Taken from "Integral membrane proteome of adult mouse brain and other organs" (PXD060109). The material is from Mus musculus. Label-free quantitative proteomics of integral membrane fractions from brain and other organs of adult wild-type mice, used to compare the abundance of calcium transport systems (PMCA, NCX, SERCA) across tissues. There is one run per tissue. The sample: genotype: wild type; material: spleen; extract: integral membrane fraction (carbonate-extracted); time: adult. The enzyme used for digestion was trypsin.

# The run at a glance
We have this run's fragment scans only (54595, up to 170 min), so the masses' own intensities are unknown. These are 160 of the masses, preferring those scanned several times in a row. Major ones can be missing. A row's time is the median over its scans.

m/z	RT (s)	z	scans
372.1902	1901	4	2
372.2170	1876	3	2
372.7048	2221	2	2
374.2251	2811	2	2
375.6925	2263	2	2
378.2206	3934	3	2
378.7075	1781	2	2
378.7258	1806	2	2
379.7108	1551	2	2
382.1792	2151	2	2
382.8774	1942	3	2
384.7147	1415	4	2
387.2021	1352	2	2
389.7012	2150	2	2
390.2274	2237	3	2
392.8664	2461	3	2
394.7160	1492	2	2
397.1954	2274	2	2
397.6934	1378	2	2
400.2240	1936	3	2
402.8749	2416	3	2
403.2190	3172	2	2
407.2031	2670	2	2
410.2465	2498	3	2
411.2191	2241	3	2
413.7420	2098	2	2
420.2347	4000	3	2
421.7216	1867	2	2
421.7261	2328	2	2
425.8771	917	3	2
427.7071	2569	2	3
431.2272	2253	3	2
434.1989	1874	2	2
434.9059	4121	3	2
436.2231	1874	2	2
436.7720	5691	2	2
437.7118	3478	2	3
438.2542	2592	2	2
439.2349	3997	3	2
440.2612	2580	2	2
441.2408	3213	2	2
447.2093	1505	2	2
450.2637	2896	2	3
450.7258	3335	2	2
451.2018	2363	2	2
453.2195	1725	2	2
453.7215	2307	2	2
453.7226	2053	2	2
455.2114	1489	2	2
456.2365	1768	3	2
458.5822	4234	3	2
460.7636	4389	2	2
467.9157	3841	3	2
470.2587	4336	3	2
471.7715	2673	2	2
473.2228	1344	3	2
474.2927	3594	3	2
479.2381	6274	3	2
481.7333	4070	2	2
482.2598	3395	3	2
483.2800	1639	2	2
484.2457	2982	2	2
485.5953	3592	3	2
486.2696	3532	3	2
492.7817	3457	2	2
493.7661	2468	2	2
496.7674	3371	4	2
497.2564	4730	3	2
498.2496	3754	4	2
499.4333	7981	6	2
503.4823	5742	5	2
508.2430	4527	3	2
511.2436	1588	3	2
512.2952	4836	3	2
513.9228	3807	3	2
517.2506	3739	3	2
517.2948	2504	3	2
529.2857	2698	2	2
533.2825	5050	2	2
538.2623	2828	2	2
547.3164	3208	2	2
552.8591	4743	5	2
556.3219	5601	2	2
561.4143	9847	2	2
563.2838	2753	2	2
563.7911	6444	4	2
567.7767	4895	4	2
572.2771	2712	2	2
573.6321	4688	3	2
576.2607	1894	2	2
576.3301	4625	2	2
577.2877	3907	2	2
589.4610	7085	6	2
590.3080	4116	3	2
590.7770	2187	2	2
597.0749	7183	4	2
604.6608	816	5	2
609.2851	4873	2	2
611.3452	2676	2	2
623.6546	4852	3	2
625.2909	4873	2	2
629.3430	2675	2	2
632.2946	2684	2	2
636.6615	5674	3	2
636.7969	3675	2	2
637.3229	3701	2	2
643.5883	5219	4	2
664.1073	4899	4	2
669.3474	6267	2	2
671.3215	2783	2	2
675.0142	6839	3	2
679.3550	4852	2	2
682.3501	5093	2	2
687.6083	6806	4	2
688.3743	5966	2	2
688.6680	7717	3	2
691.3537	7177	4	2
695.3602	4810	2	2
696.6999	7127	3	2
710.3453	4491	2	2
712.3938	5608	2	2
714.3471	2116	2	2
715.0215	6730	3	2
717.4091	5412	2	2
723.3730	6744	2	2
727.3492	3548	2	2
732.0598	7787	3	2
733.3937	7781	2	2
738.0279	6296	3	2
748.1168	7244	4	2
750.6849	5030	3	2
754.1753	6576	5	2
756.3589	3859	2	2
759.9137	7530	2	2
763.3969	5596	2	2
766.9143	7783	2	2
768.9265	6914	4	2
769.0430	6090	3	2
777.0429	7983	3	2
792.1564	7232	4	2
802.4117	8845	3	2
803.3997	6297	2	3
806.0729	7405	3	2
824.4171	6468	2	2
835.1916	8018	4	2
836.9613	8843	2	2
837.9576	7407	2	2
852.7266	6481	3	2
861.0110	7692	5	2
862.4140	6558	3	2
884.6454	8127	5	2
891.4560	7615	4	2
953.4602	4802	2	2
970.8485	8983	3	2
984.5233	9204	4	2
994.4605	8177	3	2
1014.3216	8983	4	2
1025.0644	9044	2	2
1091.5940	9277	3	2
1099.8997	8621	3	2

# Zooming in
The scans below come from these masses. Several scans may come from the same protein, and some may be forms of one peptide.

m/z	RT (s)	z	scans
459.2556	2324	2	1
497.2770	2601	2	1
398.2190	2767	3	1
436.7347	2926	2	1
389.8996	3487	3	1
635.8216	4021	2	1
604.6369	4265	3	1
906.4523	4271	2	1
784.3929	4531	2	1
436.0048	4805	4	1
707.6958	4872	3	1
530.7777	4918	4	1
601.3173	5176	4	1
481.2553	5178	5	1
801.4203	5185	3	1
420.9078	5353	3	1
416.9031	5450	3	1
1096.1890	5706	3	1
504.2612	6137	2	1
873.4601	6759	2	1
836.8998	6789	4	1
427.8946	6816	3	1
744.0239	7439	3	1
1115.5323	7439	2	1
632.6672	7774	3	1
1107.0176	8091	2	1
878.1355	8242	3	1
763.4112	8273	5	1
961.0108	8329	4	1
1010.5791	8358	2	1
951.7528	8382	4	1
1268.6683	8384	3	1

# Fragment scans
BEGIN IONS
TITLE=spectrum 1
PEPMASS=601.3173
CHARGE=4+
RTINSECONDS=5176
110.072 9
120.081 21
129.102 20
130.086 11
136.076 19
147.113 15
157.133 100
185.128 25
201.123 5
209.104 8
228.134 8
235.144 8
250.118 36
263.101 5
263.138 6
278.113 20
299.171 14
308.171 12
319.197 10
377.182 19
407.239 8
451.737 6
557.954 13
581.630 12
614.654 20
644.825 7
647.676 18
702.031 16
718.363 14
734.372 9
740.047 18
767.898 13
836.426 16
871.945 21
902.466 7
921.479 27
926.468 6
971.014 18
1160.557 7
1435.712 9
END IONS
Putative peptide: AINYVVAHVFKEESGARPDATK [confident, 99%]
Assignments: {"110.072": "immonium H", "120.081": "immonium F", "129.102": "y1-H2O", "130.086": "y1-NH3", "136.076": "immonium Y", "147.113": "y1", "157.133": "a2", "185.128": "b2", "209.104": "y4-NH3^2", "228.134": "int(IN)", "235.144": "int(YV-CO)", "250.118": "int(NY-CO)", "263.138": "int(YV)", "278.113": "int(NY)", "299.171": "b3", "308.171": "int(VAH)", "319.197": "y3", "377.182": "int(NYV)", "407.239": "int(VVAH)", "451.737": "y9^2", "557.954": "y15^3", "581.630": "y16^3", "614.654": "y17^3", "644.825": "y12^2", "647.676": "y18^3", "702.031": "y19^3", "718.363": "y13^2", "740.047": "y20^3", "767.898": "y14^2", "836.426": "y15^2", "871.945": "y16^2", "902.466": "y9", "921.479": "y17^2", "971.014": "y18^2", "1160.557": "y11", "1435.712": "y13"}

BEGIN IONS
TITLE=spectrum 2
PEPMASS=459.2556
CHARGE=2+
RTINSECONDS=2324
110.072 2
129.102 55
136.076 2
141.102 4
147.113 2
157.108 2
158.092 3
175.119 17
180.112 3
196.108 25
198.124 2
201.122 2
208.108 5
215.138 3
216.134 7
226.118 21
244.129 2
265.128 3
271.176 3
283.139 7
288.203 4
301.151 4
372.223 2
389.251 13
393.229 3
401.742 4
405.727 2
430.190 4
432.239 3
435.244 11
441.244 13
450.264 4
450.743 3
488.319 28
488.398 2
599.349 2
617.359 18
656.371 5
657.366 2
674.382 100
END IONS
Putative peptide: KDKINGDK [leaning, 75%]; DKAVESLR [doubtful, 10%]
The evidence is split between these peptides.
Assignments, taking the likeliest candidate: {"129.102": "y1-H2O", "147.113": "y1", "216.134": "a2", "226.118": "b2-H2O", "244.129": "b2", "301.151": "y3-H2O", "372.223": "b3", "450.743": "precursor-NH3^2", "599.349": "b5", "656.371": "b6", "674.382": "y6"}

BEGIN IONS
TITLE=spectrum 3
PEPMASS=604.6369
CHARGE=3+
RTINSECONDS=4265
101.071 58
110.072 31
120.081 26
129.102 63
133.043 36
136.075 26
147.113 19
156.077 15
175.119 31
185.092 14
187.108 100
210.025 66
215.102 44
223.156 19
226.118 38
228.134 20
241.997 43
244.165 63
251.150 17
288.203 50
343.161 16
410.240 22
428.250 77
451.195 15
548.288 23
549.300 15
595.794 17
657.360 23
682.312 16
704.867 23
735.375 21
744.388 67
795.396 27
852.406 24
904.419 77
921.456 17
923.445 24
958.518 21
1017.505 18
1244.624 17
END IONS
Putative peptide: DVQPQGGLLC[Carbamidomethyl]STQPSPK [confident, 99%]
Assignments: {"101.071": "immonium Q", "129.102": "y1-H2O", "133.043": "immonium C(cam)", "147.113": "y1", "185.092": "int(PS)", "187.108": "a2", "215.102": "b2", "226.118": "int(QP)", "228.134": "int(VQ)", "244.165": "y2", "343.161": "b3", "410.240": "y4-H2O", "428.250": "y4", "657.360": "y6", "682.312": "b7", "735.375": "y14^2", "744.388": "y7", "795.396": "b8", "904.419": "y8", "1017.505": "y9", "1244.624": "y12"}

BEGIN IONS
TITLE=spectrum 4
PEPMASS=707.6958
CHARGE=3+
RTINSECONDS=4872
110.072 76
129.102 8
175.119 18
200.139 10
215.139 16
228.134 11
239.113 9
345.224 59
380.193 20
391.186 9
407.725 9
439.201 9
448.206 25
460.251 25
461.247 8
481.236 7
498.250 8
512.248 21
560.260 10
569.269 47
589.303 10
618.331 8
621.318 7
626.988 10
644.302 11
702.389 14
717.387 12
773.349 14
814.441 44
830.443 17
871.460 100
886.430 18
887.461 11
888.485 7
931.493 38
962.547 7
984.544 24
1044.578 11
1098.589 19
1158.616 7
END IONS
Putative peptide: LEHTYELHNIGPGTVN[Deamidated]GLR [confident, 99%]
Assignments: {"110.072": "immonium H", "175.119": "y1", "200.139": "int(NI-CO)", "215.139": "a2", "228.134": "int(NI)", "239.113": "int(HT)", "345.224": "y3", "380.193": "b3", "407.725": "y8^2", "460.251": "y4", "481.236": "b4", "512.248": "b8^2", "560.260": "b9-H2O^2", "569.269": "b9^2", "618.331": "y12^2", "626.988": "y17^3", "644.302": "b5", "717.387": "y7", "773.349": "b6", "814.441": "y8", "871.460": "y9", "886.430": "b7", "984.544": "y10", "1098.589": "y11"}

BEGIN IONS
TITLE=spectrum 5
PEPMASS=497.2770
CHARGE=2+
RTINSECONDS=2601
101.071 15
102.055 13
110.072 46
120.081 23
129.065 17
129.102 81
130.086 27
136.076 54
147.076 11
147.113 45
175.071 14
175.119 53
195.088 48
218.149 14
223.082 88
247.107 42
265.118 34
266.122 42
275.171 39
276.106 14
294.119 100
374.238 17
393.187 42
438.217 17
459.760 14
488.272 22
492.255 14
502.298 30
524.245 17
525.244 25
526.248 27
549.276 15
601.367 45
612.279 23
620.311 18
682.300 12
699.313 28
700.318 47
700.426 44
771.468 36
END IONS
Putative peptide: [Formyl]-GHAVVGAVGAK [fairly confident, 90%]
Assignments: {"101.071": "int(GA-CO)", "110.072": "immonium H", "129.065": "int(GA)", "129.102": "y1-H2O", "130.086": "y1-NH3", "147.113": "y1", "195.088": "a2", "218.149": "y2", "223.082": "b2", "266.122": "a3", "275.171": "y3", "276.106": "b3-H2O", "294.119": "b3", "374.238": "y4", "393.187": "b4", "488.272": "precursor-H2O^2", "492.255": "b5", "502.298": "y6", "549.276": "b6", "601.367": "y7", "620.311": "b7", "700.426": "y8", "771.468": "y9"}

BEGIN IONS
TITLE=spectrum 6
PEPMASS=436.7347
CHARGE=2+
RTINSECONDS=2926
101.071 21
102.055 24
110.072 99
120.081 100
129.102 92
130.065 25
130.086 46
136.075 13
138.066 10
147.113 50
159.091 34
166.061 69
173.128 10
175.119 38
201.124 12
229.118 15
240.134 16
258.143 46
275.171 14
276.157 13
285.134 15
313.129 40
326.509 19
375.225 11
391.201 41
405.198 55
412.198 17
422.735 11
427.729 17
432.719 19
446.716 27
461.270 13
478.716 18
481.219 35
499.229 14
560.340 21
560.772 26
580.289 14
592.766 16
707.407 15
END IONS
Putative peptide: [Formyl]-HFVSVQK [fairly confident, 90%]
Assignments: {"101.071": "immonium Q", "110.072": "immonium H", "120.081": "immonium F", "129.102": "y1-H2O", "130.086": "y1-NH3", "138.066": "a1", "147.113": "y1", "166.061": "b1", "258.143": "y2-NH3", "275.171": "y2", "285.134": "a2", "313.129": "b2", "412.198": "b3", "427.729": "precursor-H2O^2", "461.270": "y4", "481.219": "b4-H2O", "499.229": "b4", "560.340": "y5", "580.289": "b5-H2O", "707.407": "y6"}

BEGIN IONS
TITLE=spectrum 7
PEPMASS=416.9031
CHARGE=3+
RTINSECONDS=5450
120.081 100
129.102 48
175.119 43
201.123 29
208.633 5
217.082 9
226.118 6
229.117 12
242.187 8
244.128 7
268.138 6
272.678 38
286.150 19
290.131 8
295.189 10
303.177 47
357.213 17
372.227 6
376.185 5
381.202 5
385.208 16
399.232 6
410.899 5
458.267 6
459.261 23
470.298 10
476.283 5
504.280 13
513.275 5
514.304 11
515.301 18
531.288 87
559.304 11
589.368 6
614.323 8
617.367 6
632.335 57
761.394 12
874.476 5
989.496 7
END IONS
Putative peptide: LKDLFTDLQR [confident, 99%]
Assignments: {"120.081": "immonium F", "175.119": "y1", "201.123": "int(DL-CO)", "208.633": "y3^2", "217.082": "int(TD)", "229.117": "int(DL)", "242.187": "b2", "244.128": "int(KD)", "286.150": "y2-NH3", "303.177": "y2", "357.213": "b3", "376.185": "int(DLF)", "381.202": "y6-H2O^2", "399.232": "y3-NH3", "410.899": "precursor-H2O^3", "470.298": "b4", "504.280": "int(KDLF)", "513.275": "y4-H2O", "531.288": "y4", "559.304": "y9-H2O^2", "589.368": "a5", "614.323": "y5-H2O", "617.367": "b5", "632.335": "y5", "761.394": "y6-H2O", "874.476": "y7-H2O", "989.496": "y8-H2O"}

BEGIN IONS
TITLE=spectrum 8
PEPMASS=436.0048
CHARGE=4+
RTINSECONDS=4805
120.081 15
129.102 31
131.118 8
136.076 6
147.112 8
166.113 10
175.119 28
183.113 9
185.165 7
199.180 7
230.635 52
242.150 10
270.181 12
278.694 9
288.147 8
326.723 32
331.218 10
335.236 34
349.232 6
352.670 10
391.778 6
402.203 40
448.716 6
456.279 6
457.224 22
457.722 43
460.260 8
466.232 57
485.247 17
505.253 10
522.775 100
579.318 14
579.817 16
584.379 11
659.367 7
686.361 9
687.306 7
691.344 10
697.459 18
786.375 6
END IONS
Putative peptide: IAMDFPGAKIIVPQLK [tentative, 55%]
Assignments: {"120.081": "immonium F", "129.102": "y1-H2O", "147.112": "y1", "349.232": "y6^2", "457.722": "b9-NH3^2", "466.232": "b9^2", "522.775": "b10^2", "579.318": "b11^2", "579.817": "b11^2 13C", "584.379": "y5", "697.459": "y6"}

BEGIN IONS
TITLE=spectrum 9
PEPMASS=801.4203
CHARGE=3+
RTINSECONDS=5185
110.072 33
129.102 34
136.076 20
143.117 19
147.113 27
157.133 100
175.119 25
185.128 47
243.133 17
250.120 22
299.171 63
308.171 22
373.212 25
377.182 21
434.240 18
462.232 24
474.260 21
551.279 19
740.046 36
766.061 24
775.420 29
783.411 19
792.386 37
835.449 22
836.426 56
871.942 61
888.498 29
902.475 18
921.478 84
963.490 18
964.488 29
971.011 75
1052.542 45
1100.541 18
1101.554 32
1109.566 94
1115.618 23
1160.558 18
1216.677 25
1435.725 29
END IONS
The same neutral mass as scan 1, in a different charge state and at about the same time. The peaks in common include that scan's y9, y11, y13, y15^2, y16^2, y17^2, y18^2 and y20^3.
Putative peptide: AINYVVAHVFKEESGARPDATK [fairly confident, 90%]
Assignments: {"110.072": "immonium H", "129.102": "y1-H2O", "136.076": "immonium Y", "147.113": "y1", "157.133": "a2", "185.128": "b2", "299.171": "b3", "308.171": "int(VAH)", "377.182": "int(NYV)", "434.240": "a4", "462.232": "b4", "740.046": "y20^3", "836.426": "y15^2", "871.942": "y16^2", "902.475": "y9", "921.478": "y17^2", "971.011": "y18^2", "1052.542": "y19^2", "1109.566": "y20^2", "1160.558": "y11", "1435.725": "y13"}

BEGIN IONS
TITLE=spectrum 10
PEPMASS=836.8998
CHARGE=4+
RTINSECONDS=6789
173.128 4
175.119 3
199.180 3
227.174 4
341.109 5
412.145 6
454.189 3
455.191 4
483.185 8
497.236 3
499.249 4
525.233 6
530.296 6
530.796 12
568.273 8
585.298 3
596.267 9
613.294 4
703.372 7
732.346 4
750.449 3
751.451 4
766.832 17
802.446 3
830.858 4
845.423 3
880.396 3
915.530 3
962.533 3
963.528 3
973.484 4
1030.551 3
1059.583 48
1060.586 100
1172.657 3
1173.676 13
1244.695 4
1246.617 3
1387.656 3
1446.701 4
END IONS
Putative peptide: HFGYQVLQIEDGVVVGAPGEGDNTGGLYHC[Carbamidomethyl]R [fairly confident, 90%]
Assignments: {"175.119": "y1", "455.191": "y3-NH3", "732.346": "b6", "766.832": "y14^2", "830.858": "y16^2", "845.423": "b7", "880.396": "y17^2", "973.484": "b8", "1387.656": "b12"}

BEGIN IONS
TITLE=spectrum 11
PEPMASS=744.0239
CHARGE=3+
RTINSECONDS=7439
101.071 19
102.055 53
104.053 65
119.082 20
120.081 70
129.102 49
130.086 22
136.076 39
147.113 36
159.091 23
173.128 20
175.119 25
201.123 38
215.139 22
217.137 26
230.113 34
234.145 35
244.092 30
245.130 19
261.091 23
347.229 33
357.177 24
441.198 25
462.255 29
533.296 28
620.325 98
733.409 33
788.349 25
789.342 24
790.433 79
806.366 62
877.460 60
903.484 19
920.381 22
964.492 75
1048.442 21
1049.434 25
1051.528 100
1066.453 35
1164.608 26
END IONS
Putative peptide: QDLTSFNMELSSSGISADLSK [confident, 99%]
Assignments: {"101.071": "a1", "102.055": "immonium E", "104.053": "immonium M", "120.081": "immonium F", "129.102": "y1-H2O", "130.086": "y1-NH3", "147.113": "y1", "173.128": "int(LS-CO)", "201.123": "int(LS)", "215.139": "int(LT)", "234.145": "y2", "244.092": "b2", "261.091": "int(ME)", "347.229": "y3", "357.177": "b3", "441.198": "b4-NH3", "462.255": "y4", "533.296": "y5", "620.325": "y6", "733.409": "y7", "788.349": "b7-H2O", "789.342": "b7-NH3", "790.433": "y8", "806.366": "b7", "877.460": "y9", "920.381": "b8-NH3", "964.492": "y10", "1048.442": "b9-H2O", "1049.434": "b9-NH3", "1051.528": "y11", "1066.453": "b9", "1164.608": "y12"}

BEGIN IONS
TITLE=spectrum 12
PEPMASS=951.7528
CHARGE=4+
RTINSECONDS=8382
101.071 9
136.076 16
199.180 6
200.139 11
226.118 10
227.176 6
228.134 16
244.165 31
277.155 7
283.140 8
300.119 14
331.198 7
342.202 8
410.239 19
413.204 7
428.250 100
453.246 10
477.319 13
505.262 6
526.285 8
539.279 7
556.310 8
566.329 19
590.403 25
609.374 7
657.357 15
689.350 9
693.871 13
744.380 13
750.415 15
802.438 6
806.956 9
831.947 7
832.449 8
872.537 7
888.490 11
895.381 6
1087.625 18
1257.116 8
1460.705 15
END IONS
Compared with scan 3, the neutral mass is about 1992.09 Da heavier. The peaks in common include scan 3's y2, y4 and y6.
Putative peptide: LLIHIPGQSQPSDLLYILDVQPQGGLLC[Trioxidation]STQPSPK [fairly confident, 90%]
Assignments: {"101.071": "immonium Q", "136.076": "immonium Y", "199.180": "a2", "200.139": "int(VQ-CO)", "226.118": "int(QP)", "227.176": "b2", "228.134": "int(VQ)", "244.165": "y2", "277.155": "int(LY)", "283.140": "int(PGQ)", "300.119": "int(PSD)", "331.198": "y3", "342.202": "int(DLL)", "410.239": "y4-H2O", "413.204": "int(PSDL)", "428.250": "y4", "453.246": "int(VQPQ)", "477.319": "b4", "505.262": "int(DLLY)", "526.285": "int(PSDLL)", "539.279": "y5-NH3", "556.310": "y5", "566.329": "int(PQGGLL)", "590.403": "b5", "657.357": "y6", "689.350": "int(PSDLLY)", "693.871": "b13^2", "750.415": "b14^2", "806.956": "b15^2", "872.537": "b8", "888.490": "b16^2", "895.381": "y8", "1087.625": "b10", "1460.705": "y14"}

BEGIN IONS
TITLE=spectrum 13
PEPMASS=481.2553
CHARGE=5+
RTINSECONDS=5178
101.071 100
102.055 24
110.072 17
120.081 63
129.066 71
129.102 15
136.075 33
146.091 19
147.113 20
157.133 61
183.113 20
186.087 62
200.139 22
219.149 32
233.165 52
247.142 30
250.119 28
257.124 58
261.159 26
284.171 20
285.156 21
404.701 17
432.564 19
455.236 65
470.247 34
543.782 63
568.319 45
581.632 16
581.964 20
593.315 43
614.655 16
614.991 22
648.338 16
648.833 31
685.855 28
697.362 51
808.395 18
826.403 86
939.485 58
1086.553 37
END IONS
The same neutral mass as scan 1, at another charge and at about the same time. The peaks in common include scan 1's y1, y16^3 and y17^3.
Putative peptide: AINYVVAHVFKEESGARPDATK [tentative, 60%]
Assignments: {"102.055": "immonium E", "110.072": "immonium H", "120.081": "immonium F", "129.102": "y1-H2O", "136.075": "immonium Y", "147.113": "y1", "157.133": "a2", "581.632": "y16^3", "581.964": "y16^3 13C", "614.655": "y17^3", "614.991": "y17^3 13C"}

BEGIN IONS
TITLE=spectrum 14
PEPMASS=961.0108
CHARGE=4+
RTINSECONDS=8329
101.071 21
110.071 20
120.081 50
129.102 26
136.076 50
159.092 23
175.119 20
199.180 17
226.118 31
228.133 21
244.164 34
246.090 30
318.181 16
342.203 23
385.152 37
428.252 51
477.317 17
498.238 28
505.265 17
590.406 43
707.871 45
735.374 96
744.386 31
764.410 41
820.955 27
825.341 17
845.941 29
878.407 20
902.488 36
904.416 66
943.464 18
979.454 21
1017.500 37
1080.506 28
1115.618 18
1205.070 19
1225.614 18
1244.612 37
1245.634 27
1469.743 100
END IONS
Putative peptide: LLIHIPGQS[Formyl]QPSDLLYILDVQPQGGLLC[Carbamidomethyl]STQPSPK [doubtful, 35%]
Assignments: {"101.071": "immonium Q", "110.071": "immonium H", "129.102": "y1-H2O", "136.076": "immonium Y", "199.180": "a2", "226.118": "int(QP)", "228.133": "int(VQ)", "244.164": "y2", "342.203": "int(DLL)", "428.252": "y4", "477.317": "b4", "505.265": "int(DLLY)", "590.406": "b5", "707.871": "b13^2", "735.374": "y14^2", "744.386": "y7", "764.410": "b14^2", "820.955": "b15^2", "902.488": "b16^2", "904.416": "y8", "1017.500": "y9", "1115.618": "b10", "1244.612": "y12", "1469.743": "y14"}

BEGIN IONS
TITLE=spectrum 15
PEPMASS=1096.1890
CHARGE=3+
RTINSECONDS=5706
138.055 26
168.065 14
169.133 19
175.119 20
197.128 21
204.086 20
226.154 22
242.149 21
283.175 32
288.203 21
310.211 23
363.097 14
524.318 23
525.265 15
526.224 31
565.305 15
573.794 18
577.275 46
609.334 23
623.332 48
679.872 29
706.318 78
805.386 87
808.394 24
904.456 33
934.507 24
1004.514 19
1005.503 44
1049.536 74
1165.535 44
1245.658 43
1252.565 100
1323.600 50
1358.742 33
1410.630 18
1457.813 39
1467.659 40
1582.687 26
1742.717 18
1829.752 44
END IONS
Putative peptide: LQGPKPGQQDPVLVSC[Carbamidomethyl]DGSASC[Carbamidomethyl]TVVEC[Carbamidomethyl]ELR [confident, 99%]
Assignments: {"169.133": "int(PV-CO)", "175.119": "y1", "197.128": "int(PV)", "226.154": "int(PK)", "242.149": "b2", "283.175": "int(GPK)", "288.203": "y2", "310.211": "int(PVL)", "363.097": "int(SC[Carbamidomethyl]D)", "524.318": "b5", "525.265": "b10^2", "526.224": "int(PGQQD)", "573.794": "b11^2", "577.275": "y4", "623.332": "b12^2", "679.872": "b13^2", "706.318": "y5", "805.386": "y6", "904.456": "y7", "934.507": "b9", "1005.503": "y8", "1049.536": "b10", "1165.535": "y9", "1245.658": "b12", "1252.565": "y10", "1323.600": "y11", "1358.742": "b13", "1410.630": "y12", "1457.813": "b14", "1467.659": "y13", "1582.687": "y14", "1742.717": "y15", "1829.752": "y16"}

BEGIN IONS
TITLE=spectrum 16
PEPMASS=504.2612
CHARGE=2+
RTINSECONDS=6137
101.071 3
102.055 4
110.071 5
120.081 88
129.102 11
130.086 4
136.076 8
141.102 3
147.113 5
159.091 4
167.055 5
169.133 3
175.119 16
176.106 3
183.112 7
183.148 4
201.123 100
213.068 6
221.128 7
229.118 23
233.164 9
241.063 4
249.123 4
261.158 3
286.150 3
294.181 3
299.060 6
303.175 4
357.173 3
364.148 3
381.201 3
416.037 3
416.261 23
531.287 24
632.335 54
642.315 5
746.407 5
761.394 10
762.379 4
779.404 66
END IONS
Against scan 7, this peptide measures about 241.18 Da lighter. Shared peaks include that scan's y1, y2, y4 and y5. Moved by the same mass: scan 7's b4 to 229.118 (b2 here).
Putative peptide: DLFTDLQR [confident, 99%]
Assignments: {"101.071": "immonium Q", "120.081": "immonium F", "175.119": "y1", "201.123": "a2", "221.128": "int(FT-CO)", "229.118": "b2", "233.164": "int(LF-CO)", "249.123": "int(FT)", "261.158": "int(LF)", "286.150": "y2-NH3", "303.175": "y2", "364.148": "int(FTD)", "381.201": "y6-H2O^2", "416.261": "y3", "531.287": "y4", "632.335": "y5", "761.394": "y6-H2O", "762.379": "y6-NH3", "779.404": "y6"}

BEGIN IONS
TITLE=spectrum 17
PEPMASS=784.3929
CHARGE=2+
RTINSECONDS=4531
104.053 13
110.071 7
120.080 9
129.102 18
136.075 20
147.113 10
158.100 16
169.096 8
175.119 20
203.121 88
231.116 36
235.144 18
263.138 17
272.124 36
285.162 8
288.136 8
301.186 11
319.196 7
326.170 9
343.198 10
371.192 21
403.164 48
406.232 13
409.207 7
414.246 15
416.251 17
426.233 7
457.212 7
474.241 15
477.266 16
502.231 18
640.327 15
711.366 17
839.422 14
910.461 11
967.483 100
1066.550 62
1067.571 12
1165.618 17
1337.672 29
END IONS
Putative peptide: MVGDVVGAQAYASTAK [confident, 99%]
Assignments: {"104.053": "immonium M", "129.102": "y1-H2O", "136.075": "immonium Y", "147.113": "y1", "203.121": "a2", "231.116": "b2", "272.124": "int(VGD)", "288.136": "b3", "301.186": "y3-H2O", "319.196": "y3", "371.192": "int(VGDV)", "403.164": "b4", "406.232": "y4", "477.266": "y5", "502.231": "b5", "640.327": "y6", "711.366": "y7", "839.422": "y8", "910.461": "y9", "967.483": "y10", "1066.550": "y11", "1165.618": "y12", "1337.672": "y14"}

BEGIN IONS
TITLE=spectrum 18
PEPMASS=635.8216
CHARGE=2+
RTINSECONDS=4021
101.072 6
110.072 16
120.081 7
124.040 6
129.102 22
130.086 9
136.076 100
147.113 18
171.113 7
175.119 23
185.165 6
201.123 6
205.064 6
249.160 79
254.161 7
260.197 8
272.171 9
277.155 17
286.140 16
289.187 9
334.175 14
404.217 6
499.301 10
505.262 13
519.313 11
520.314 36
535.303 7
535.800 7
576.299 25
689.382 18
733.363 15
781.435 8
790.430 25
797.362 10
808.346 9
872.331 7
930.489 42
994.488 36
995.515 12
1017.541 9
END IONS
Putative peptide: YLGM[Oxidation]TLATDAAK [confident, 99%]
Assignments: {"129.102": "y1-H2O", "130.086": "y1-NH3", "136.076": "immonium Y", "147.113": "y1", "171.113": "int(LG)", "201.123": "y2-NH3", "205.064": "int(GM[Oxidation])", "249.160": "a2", "277.155": "b2", "289.187": "y3", "334.175": "b3", "404.217": "y4", "505.262": "y5", "576.299": "y6", "689.382": "y7", "790.430": "y8", "930.489": "y10-CH4SO", "994.488": "y10"}

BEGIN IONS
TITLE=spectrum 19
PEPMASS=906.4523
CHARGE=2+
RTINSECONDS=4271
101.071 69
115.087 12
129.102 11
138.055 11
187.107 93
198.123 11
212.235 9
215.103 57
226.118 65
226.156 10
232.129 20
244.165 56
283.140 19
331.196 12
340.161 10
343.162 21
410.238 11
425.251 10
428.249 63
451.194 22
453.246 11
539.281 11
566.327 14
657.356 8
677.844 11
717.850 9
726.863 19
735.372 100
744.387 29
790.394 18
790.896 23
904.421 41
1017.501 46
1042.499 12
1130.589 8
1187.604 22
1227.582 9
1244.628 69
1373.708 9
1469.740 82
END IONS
Same neutral mass as scan 3, in a different charge state and at about the same time. The peaks in common include scan 3's y2, y4, y6, y7, y8, y9, y12 and y14^2.
Putative peptide: DVQPQGGLLC[Carbamidomethyl]STQPSPK [confident, 99%]
Assignments: {"101.071": "immonium Q", "129.102": "y1-H2O", "187.107": "a2", "198.123": "int(QP-CO)", "215.103": "b2", "226.118": "int(QP)", "226.156": "y2-H2O", "244.165": "y2", "283.140": "int(PQG)", "331.196": "y3", "340.161": "int(PQGG)", "343.162": "b3", "410.238": "y4-H2O", "428.249": "y4", "453.246": "int(VQPQ)", "539.281": "y5-NH3", "566.327": "int(PQGGLL)", "657.356": "y6", "677.844": "y13-H2O^2", "726.863": "y14-NH3^2", "735.372": "y14^2", "744.387": "y7", "790.394": "y15-H2O^2", "790.896": "y15-NH3^2", "904.421": "y8", "1017.501": "y9", "1130.589": "y10", "1187.604": "y11", "1244.628": "y12", "1469.740": "y14"}

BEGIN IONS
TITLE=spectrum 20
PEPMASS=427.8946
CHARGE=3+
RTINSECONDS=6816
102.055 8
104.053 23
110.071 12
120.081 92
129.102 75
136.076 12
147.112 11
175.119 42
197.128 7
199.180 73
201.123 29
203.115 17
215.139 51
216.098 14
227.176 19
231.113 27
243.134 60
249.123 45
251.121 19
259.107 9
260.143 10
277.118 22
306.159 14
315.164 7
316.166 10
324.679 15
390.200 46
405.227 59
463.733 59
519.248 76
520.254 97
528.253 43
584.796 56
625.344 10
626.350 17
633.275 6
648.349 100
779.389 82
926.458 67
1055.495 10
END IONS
Putative peptide: ILEFMKDVMR [confident, 99%]
Assignments: {"102.055": "immonium E", "104.053": "immonium M", "120.081": "immonium F", "175.119": "y1", "199.180": "a2", "203.115": "y3^2", "215.139": "int(LE-CO)", "227.176": "b2", "243.134": "int(LE)", "249.123": "int(EF-CO)", "259.107": "int(EF-H2O)", "260.143": "int(MK)", "277.118": "int(EF)", "306.159": "y2", "316.166": "y5-NH3^2", "324.679": "y5^2", "390.200": "y6^2", "405.227": "y3", "463.733": "y7^2", "519.248": "y8-H2O^2", "520.254": "y4", "528.253": "y8^2", "584.796": "y9^2", "648.349": "y5", "779.389": "y6", "926.458": "y7", "1055.495": "y8"}

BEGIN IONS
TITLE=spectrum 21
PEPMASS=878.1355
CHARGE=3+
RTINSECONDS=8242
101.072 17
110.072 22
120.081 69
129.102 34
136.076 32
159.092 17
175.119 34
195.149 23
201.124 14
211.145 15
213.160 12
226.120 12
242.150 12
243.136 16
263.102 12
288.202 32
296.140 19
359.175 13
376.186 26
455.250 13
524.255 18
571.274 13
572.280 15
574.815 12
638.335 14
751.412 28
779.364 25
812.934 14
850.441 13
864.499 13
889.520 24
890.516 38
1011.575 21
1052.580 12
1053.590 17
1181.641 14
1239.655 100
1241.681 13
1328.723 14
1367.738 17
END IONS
Putative peptide: QNKNPDVLLGSVQPMFLLTNTFR [fairly confident, 90%]
Assignments: {"101.072": "a1", "120.081": "immonium F", "175.119": "y1", "213.160": "int(VL)", "226.120": "int(QP)", "455.250": "b8^2", "574.815": "b11-H2O^2", "638.335": "y5", "751.412": "y6", "779.364": "b7-NH3", "864.499": "y7", "1011.575": "y8", "1239.655": "y10", "1367.738": "y11"}

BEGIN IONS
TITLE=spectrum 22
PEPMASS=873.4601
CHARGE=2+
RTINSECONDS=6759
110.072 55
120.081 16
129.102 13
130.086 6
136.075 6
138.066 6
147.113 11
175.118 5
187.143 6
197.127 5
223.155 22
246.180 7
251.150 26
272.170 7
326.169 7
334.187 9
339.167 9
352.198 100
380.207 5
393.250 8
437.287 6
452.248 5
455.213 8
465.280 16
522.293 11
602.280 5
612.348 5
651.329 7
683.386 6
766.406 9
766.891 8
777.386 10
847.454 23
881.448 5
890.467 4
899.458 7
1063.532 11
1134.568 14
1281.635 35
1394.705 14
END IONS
Putative peptide: TLHIFASEPVEEFVK [confident, 99%]
Assignments: {"110.072": "immonium H", "120.081": "immonium F", "129.102": "y1-H2O", "130.086": "y1-NH3", "147.113": "y1", "187.143": "a2", "197.127": "b2-H2O", "223.155": "int(LH-CO)", "246.180": "y2", "251.150": "int(LH)", "326.169": "int(EPV)", "334.187": "b3-H2O", "352.198": "b3", "393.250": "y3", "437.287": "a4", "455.213": "int(EPVE)", "465.280": "b4", "522.293": "y4", "602.280": "int(PVEEF)", "612.348": "b5", "651.329": "y5", "683.386": "b6", "847.454": "y7", "881.448": "b8-H2O", "899.458": "b8", "1063.532": "y9", "1134.568": "y10", "1281.635": "y11", "1394.705": "y12"}

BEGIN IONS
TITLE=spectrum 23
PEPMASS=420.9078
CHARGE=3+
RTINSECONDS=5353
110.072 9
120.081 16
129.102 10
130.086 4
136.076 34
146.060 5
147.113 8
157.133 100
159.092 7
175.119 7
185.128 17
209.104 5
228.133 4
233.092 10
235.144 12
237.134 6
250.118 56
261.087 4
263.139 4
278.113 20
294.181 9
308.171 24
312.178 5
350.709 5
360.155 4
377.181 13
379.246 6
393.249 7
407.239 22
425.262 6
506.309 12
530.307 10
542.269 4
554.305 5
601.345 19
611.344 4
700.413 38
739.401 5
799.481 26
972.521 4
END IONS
Against scan 9, this peptide measures about 1141.54 Da lighter. Shared peaks include scan 9's b2 and y1. Shifted by that mass, divided by the ion's charge: scan 9's y13 to 294.181 (y2 here), y17^2 to 350.709 (y6^2 here).
Putative peptide: AINYVVAHVFK [confident, 99%]
Assignments: {"110.072": "immonium H", "120.081": "immonium F", "129.102": "y1-H2O", "130.086": "y1-NH3", "136.076": "immonium Y", "147.113": "y1", "157.133": "a2", "185.128": "b2", "209.104": "int(AH)", "228.133": "int(IN)", "235.144": "int(YV-CO)", "237.134": "int(HV)", "250.118": "int(NY-CO)", "263.139": "int(YV)", "278.113": "int(NY)", "294.181": "y2", "308.171": "int(VAH)", "350.709": "y6^2", "377.181": "int(NYV)", "393.249": "y3", "407.239": "int(VVAH)", "530.307": "y4", "601.345": "y5", "700.413": "y6", "799.481": "y7"}

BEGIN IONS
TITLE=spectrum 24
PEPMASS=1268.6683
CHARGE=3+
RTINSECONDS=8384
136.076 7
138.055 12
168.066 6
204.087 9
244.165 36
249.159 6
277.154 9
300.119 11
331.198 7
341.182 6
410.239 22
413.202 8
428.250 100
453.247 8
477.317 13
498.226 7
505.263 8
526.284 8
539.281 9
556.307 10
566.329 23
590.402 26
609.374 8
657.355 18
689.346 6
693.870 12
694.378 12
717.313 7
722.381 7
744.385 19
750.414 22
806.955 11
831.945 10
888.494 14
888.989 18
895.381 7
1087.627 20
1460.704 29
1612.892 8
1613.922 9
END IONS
Putative peptide: LLIHIPGQSQPSDLLYILDVQPQGGLLC[Trioxidation]STQPSPK [tentative, 40%]
Assignments: {"136.076": "immonium Y", "244.165": "y2", "249.159": "int(LY-CO)", "277.154": "int(LY)", "300.119": "int(PSD)", "331.198": "y3", "410.239": "y4-H2O", "413.202": "int(PSDL)", "428.250": "y4", "453.247": "int(VQPQ)", "477.317": "b4", "505.263": "int(DLLY)", "526.284": "int(PSDLL)", "539.281": "y5-NH3", "556.307": "y5", "566.329": "int(PQGGLL)", "590.402": "b5", "657.355": "y6", "689.346": "int(PSDLLY)", "693.870": "b13^2", "744.385": "y7", "750.414": "b14^2", "806.955": "b15^2", "888.494": "b16^2", "888.989": "b16^2 13C", "895.381": "y8", "1087.627": "b10", "1460.704": "y14", "1612.892": "b15"}

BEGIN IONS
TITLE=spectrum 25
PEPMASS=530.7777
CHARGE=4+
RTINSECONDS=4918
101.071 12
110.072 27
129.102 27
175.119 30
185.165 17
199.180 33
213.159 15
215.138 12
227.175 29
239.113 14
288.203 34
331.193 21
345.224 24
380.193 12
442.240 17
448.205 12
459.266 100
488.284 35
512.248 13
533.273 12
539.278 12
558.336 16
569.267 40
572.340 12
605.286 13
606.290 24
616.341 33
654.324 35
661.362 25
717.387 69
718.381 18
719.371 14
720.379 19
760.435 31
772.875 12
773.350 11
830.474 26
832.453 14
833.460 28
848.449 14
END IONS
Against scan 4, the neutral mass is about 0.98 Da lighter. Recurring here: scan 4's b3, b6, b8^2, b9^2, y1 and y3. Moved by the same mass: scan 4's y4 to 459.266.
Putative peptide: LEHTYELHNIGPGTVNGLR [confident, 99%]
Assignments: {"110.072": "immonium H", "175.119": "y1", "215.138": "a2", "288.203": "y2", "345.224": "y3", "380.193": "b3", "442.240": "y4-NH3", "459.266": "y4", "512.248": "b8^2", "558.336": "y5", "569.267": "b9^2", "654.324": "b11^2", "772.875": "b14-H2O^2", "773.350": "b6"}
Apparently also in the isolation window: KLYQQVLTQAELR (3+, m/z 530.64): y4 488.284, y5 616.341, b5 661.362, y6 717.387, b6 760.435, y7 830.474

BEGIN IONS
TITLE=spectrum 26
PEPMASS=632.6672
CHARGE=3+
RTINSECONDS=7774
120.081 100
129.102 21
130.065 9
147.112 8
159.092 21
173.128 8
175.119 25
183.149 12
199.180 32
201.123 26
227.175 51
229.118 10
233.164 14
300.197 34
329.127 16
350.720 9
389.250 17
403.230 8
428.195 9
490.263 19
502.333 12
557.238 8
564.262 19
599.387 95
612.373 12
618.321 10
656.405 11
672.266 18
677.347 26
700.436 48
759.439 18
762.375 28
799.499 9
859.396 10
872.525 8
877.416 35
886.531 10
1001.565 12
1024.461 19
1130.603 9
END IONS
Putative peptide: GKVDLVFLFDGSQSLDR [confident, 99%]
Assignments: {"120.081": "immonium F", "175.119": "y1", "403.230": "y3", "490.263": "y4", "612.373": "b6", "618.321": "y5", "759.439": "b7", "762.375": "y7", "859.396": "y8-H2O", "872.525": "b8", "1024.461": "y9"}
Apparently also in the isolation window: LLLPAC[Carbamidomethyl]VEDSVTPITLR (3+, m/z 633.02): b2 227.175, y3 389.250, y4 502.333, y5 599.387, y6 700.436, y7 799.499, y8 886.531, y9 1001.565, y10 1130.603

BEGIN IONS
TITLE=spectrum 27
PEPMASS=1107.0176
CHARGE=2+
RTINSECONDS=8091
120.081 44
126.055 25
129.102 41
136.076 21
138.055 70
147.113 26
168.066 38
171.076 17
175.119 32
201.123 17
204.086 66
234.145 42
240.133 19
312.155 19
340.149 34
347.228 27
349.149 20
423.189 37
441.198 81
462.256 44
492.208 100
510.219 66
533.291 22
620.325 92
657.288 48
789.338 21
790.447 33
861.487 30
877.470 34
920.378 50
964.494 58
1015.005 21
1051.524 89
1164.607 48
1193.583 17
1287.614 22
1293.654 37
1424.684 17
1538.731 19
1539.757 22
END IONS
Relative to scan 11, this peptide measures about 17.03 Da lighter. Recurring here: that scan's y3, y4, y5, y6, y9, y10, y11 and y12. Shifted by that mass: that scan's b3 to 340.149, b7 to 789.338.
Putative peptide: [Gln->pyro-Glu]-QDLTSFNMELSSSGISADLSK [confident, 99%]
Assignments: {"120.081": "immonium F", "129.102": "y1-H2O", "147.113": "y1", "201.123": "int(LS)", "234.145": "y2", "312.155": "a3", "340.149": "b3", "347.228": "y3", "349.149": "int(SFN)", "423.189": "b4-H2O", "441.198": "b4", "462.256": "y4", "510.219": "b5-H2O", "533.291": "y5", "620.325": "y6", "657.288": "b6-H2O", "789.338": "b7", "877.470": "y9", "920.378": "b8", "964.494": "y10", "1051.524": "y11", "1164.607": "y12", "1293.654": "y13", "1424.684": "y14", "1538.731": "y15"}

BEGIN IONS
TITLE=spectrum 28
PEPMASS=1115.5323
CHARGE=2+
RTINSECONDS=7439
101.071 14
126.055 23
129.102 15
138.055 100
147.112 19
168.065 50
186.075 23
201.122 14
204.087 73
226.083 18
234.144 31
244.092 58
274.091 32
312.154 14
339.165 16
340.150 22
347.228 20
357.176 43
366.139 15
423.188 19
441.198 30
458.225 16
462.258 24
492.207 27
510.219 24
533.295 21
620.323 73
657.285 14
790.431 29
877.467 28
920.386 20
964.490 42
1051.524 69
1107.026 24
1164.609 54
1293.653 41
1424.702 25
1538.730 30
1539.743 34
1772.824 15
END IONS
The same neutral mass as scan 11, in a different charge state and at about the same time. The peaks in common include scan 11's y4, y5, y6, y8, y9, y10, y11 and y12.
Putative peptide: QDLTSFNMELSSSGISADLSK [confident, 99%]
Assignments: {"101.071": "a1", "129.102": "y1-H2O", "147.112": "y1", "201.122": "int(LS)", "226.083": "b2-H2O", "234.144": "y2", "244.092": "b2", "339.165": "b3-H2O", "340.150": "b3-NH3", "347.228": "y3", "357.176": "b3", "441.198": "b4-NH3", "458.225": "b4", "462.258": "y4", "533.295": "y5", "620.323": "y6", "790.431": "y8", "877.467": "y9", "920.386": "b8-NH3", "964.490": "y10", "1051.524": "y11", "1107.026": "precursor-NH3^2", "1164.609": "y12", "1293.653": "y13", "1424.702": "y14", "1538.730": "y15", "1539.743": "y15 13C", "1772.824": "y17"}

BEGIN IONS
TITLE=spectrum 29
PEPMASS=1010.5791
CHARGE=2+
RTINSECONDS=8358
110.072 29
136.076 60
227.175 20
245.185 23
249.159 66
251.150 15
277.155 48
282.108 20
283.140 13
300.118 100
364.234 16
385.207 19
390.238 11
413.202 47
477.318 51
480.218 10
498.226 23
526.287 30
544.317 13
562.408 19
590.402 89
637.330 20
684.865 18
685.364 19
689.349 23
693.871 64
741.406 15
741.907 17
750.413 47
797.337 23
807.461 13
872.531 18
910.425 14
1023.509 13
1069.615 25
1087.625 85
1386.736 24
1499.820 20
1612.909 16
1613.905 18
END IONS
Against scan 12, this peptide measures about 1783.84 Da lighter. The peaks in common include scan 12's b2, b4, b5, b8, b10, b13^2 and b14^2.
Putative peptide: LLIHIPGQSQPSDLLYIL [confident, 99%]
Assignments: {"110.072": "immonium H", "136.076": "immonium Y", "227.175": "b2", "245.185": "y2", "249.159": "int(LY-CO)", "251.150": "int(IH)", "277.155": "int(LY)", "282.108": "int(PSD-H2O)", "283.140": "int(PGQ)", "300.118": "int(PSD)", "364.234": "int(LIH)", "390.238": "y3-H2O", "413.202": "int(PSDL)", "477.318": "b4", "498.226": "int(PGQSQ)", "526.287": "int(PSDLL)", "544.317": "b10^2", "562.408": "a5", "590.402": "b5", "684.865": "b13-H2O^2", "685.364": "b13-NH3^2", "689.349": "int(PSDLLY)", "693.871": "b13^2", "741.406": "b14-H2O^2", "741.907": "b14-NH3^2", "750.413": "b14^2", "872.531": "b8", "1069.615": "b10-H2O", "1087.625": "b10", "1386.736": "b13", "1499.820": "b14", "1612.909": "b15", "1613.905": "b15 13C"}

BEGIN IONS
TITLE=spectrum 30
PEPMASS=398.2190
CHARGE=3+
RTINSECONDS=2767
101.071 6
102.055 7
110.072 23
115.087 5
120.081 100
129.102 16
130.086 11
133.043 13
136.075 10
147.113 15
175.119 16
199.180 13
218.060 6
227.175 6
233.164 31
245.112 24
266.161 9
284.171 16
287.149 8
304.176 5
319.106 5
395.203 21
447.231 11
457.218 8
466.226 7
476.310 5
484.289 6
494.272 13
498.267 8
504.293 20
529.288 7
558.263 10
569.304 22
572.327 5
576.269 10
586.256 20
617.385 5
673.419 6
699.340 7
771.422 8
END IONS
Putative peptide: RIYAIEGTNR [fairly confident, 90%]
Assignments: {"102.055": "immonium E", "136.075": "immonium Y", "175.119": "y1", "447.231": "y4", "504.293": "b4", "558.263": "y5-H2O", "576.269": "y5"}

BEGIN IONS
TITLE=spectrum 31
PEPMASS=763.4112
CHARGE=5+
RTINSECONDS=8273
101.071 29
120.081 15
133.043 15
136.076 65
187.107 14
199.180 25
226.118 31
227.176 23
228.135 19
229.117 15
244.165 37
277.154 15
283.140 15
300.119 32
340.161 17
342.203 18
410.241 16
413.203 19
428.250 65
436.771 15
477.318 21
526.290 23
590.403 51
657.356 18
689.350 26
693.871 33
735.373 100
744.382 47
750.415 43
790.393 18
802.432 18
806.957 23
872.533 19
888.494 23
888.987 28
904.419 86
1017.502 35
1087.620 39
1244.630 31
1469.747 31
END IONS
Compared with scan 12, the neutral mass is about 9.04 Da heavier. Recurring here: scan 12's b10, b13^2, b14^2, b15^2, b16^2, y2, y4 and y6. Shifted by that mass: scan 12's y8 to 904.419, y14 to 1469.747.
Putative peptide: LLIHIPGQSQPSDLLYILDVQPQGGLLC[Carbamidomethyl]STQPSPK [confident, 99%]
Assignments: {"101.071": "immonium Q", "133.043": "immonium C(cam)", "136.076": "immonium Y", "199.180": "a2", "226.118": "int(QP)", "227.176": "b2", "228.135": "int(VQ)", "229.117": "int(DL)", "244.165": "y2", "277.154": "int(LY)", "283.140": "int(PGQ)", "300.119": "int(PSD)", "340.161": "int(PQGG)", "342.203": "int(DLL)", "410.241": "y4-H2O", "413.203": "int(PSDL)", "428.250": "y4", "436.771": "b8^2", "477.318": "b4", "526.290": "int(PSDLL)", "590.403": "b5", "657.356": "y6", "689.350": "int(PSDLLY)", "693.871": "b13^2", "735.373": "y14^2", "744.382": "y7", "750.415": "b14^2", "790.393": "y15-H2O^2", "806.957": "b15^2", "872.533": "b8", "888.494": "b16^2", "888.987": "b16^2 13C", "904.419": "y8", "1017.502": "y9", "1087.620": "b10", "1244.630": "y12", "1469.747": "y14"}

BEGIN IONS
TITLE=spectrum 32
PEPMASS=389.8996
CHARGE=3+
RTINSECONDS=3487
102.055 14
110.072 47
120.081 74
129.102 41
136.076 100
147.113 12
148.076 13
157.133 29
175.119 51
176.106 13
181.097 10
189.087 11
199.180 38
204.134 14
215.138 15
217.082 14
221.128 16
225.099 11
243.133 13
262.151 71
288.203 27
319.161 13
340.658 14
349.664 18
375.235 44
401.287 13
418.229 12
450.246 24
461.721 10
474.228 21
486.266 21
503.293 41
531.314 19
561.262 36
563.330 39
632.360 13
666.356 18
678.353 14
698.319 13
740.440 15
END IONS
Putative peptide: ALKDPNQLIR [fairly confident, 90%]
Assignments: {"157.133": "a2", "175.119": "y1", "288.203": "y2", "401.287": "y3", "740.440": "y6"}

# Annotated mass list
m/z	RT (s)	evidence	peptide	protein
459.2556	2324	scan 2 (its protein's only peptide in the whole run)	KDKINGDK (uncertain)	Myo3a, if the peptide is right (rests on one peptide)
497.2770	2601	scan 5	[Formyl]-GHAVVGAVGAK	Itgal
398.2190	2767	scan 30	RIYAIEGTNR	Itgal
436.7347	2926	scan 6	[Formyl]-HFVSVQK	Itgal
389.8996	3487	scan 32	ALKDPNQLIR	Ap3b1
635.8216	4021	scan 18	YLGM[Oxidation]TLATDAAK	Itgal
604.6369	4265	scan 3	DVQPQGGLLC[Carbamidomethyl]STQPSPK	Itga2b
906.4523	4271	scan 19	DVQPQGGLLC[Carbamidomethyl]STQPSPK	Itga2b
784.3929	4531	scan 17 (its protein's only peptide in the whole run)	MVGDVVGAQAYASTAK	Ifitm2 (rests on one peptide)
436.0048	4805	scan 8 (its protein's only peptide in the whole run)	IAMDFPGAKIIVPQLK (uncertain)	Amt, if the peptide is right (rests on one peptide)
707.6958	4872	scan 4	LEHTYELHNIGPGTVN[Deamidated]GLR	Itga2b
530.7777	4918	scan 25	LEHTYELHNIGPGTVNGLR	Itga2b
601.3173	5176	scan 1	AINYVVAHVFKEESGARPDATK	Itgal
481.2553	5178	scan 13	AINYVVAHVFKEESGARPDATK (uncertain)	Itgal, if the peptide is right
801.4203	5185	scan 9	AINYVVAHVFKEESGARPDATK	Itgal
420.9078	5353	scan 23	AINYVVAHVFK	Itgal
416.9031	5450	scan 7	LKDLFTDLQR	Itgal
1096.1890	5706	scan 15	LQGPKPGQQDPVLVSC[Carbamidomethyl]DGSASC[Carbamidomethyl]TVVEC[Carbamidomethyl]ELR	Itga2b
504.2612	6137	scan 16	DLFTDLQR	Itgal
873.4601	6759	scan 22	TLHIFASEPVEEFVK	Itgal
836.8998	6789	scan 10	HFGYQVLQIEDGVVVGAPGEGDNTGGLYHC[Carbamidomethyl]R	Itgal
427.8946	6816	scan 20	ILEFMKDVMR	Itgal
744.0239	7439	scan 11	QDLTSFNMELSSSGISADLSK	Itgal
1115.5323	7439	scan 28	QDLTSFNMELSSSGISADLSK	Itgal
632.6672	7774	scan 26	GKVDLVFLFDGSQSLDR	Itgal
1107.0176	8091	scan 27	[Gln->pyro-Glu]-QDLTSFNMELSSSGISADLSK	Itgal
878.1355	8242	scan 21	QNKNPDVLLGSVQPMFLLTNTFR	Itgal
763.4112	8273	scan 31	LLIHIPGQSQPSDLLYILDVQPQGGLLC[Carbamidomethyl]STQPSPK	Itga2b
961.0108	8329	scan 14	LLIHIPGQS[Formyl]QPSDLLYILDVQPQGGLLC[Carbamidomethyl]STQPSPK (only a guess)	Itga2b, if the peptide is right
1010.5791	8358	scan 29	LLIHIPGQSQPSDLLYIL	Itga2b
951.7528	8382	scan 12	LLIHIPGQSQPSDLLYILDVQPQGGLLC[Trioxidation]STQPSPK	Itga2b
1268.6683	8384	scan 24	LLIHIPGQSQPSDLLYILDVQPQGGLLC[Trioxidation]STQPSPK (only a guess)	Itga2b, if the peptide is right

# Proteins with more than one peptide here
- Scans 1, 5, 6, 7, 9, 10, 11, 16, 18, 20, 21, 22, 23, 26, 27, 28 and 30: 14 peptides of Integrin alpha-L (Itgal, P24063). These scans cover residues 41-71, 91-102, 150-166, 172-181, 211-255, 287-293, 296-310 and 318-369 of its 1162 residues. Scan 13 may belong here too.
- Scans 3, 4, 12, 15, 19, 25, 29 and 31: 5 peptides of Integrin alpha-IIb (Itga2b, Q9QUM0). These scans cover residues 810-863 and 890-919 of its 1033 residues. Scans 14 and 24 may belong here too.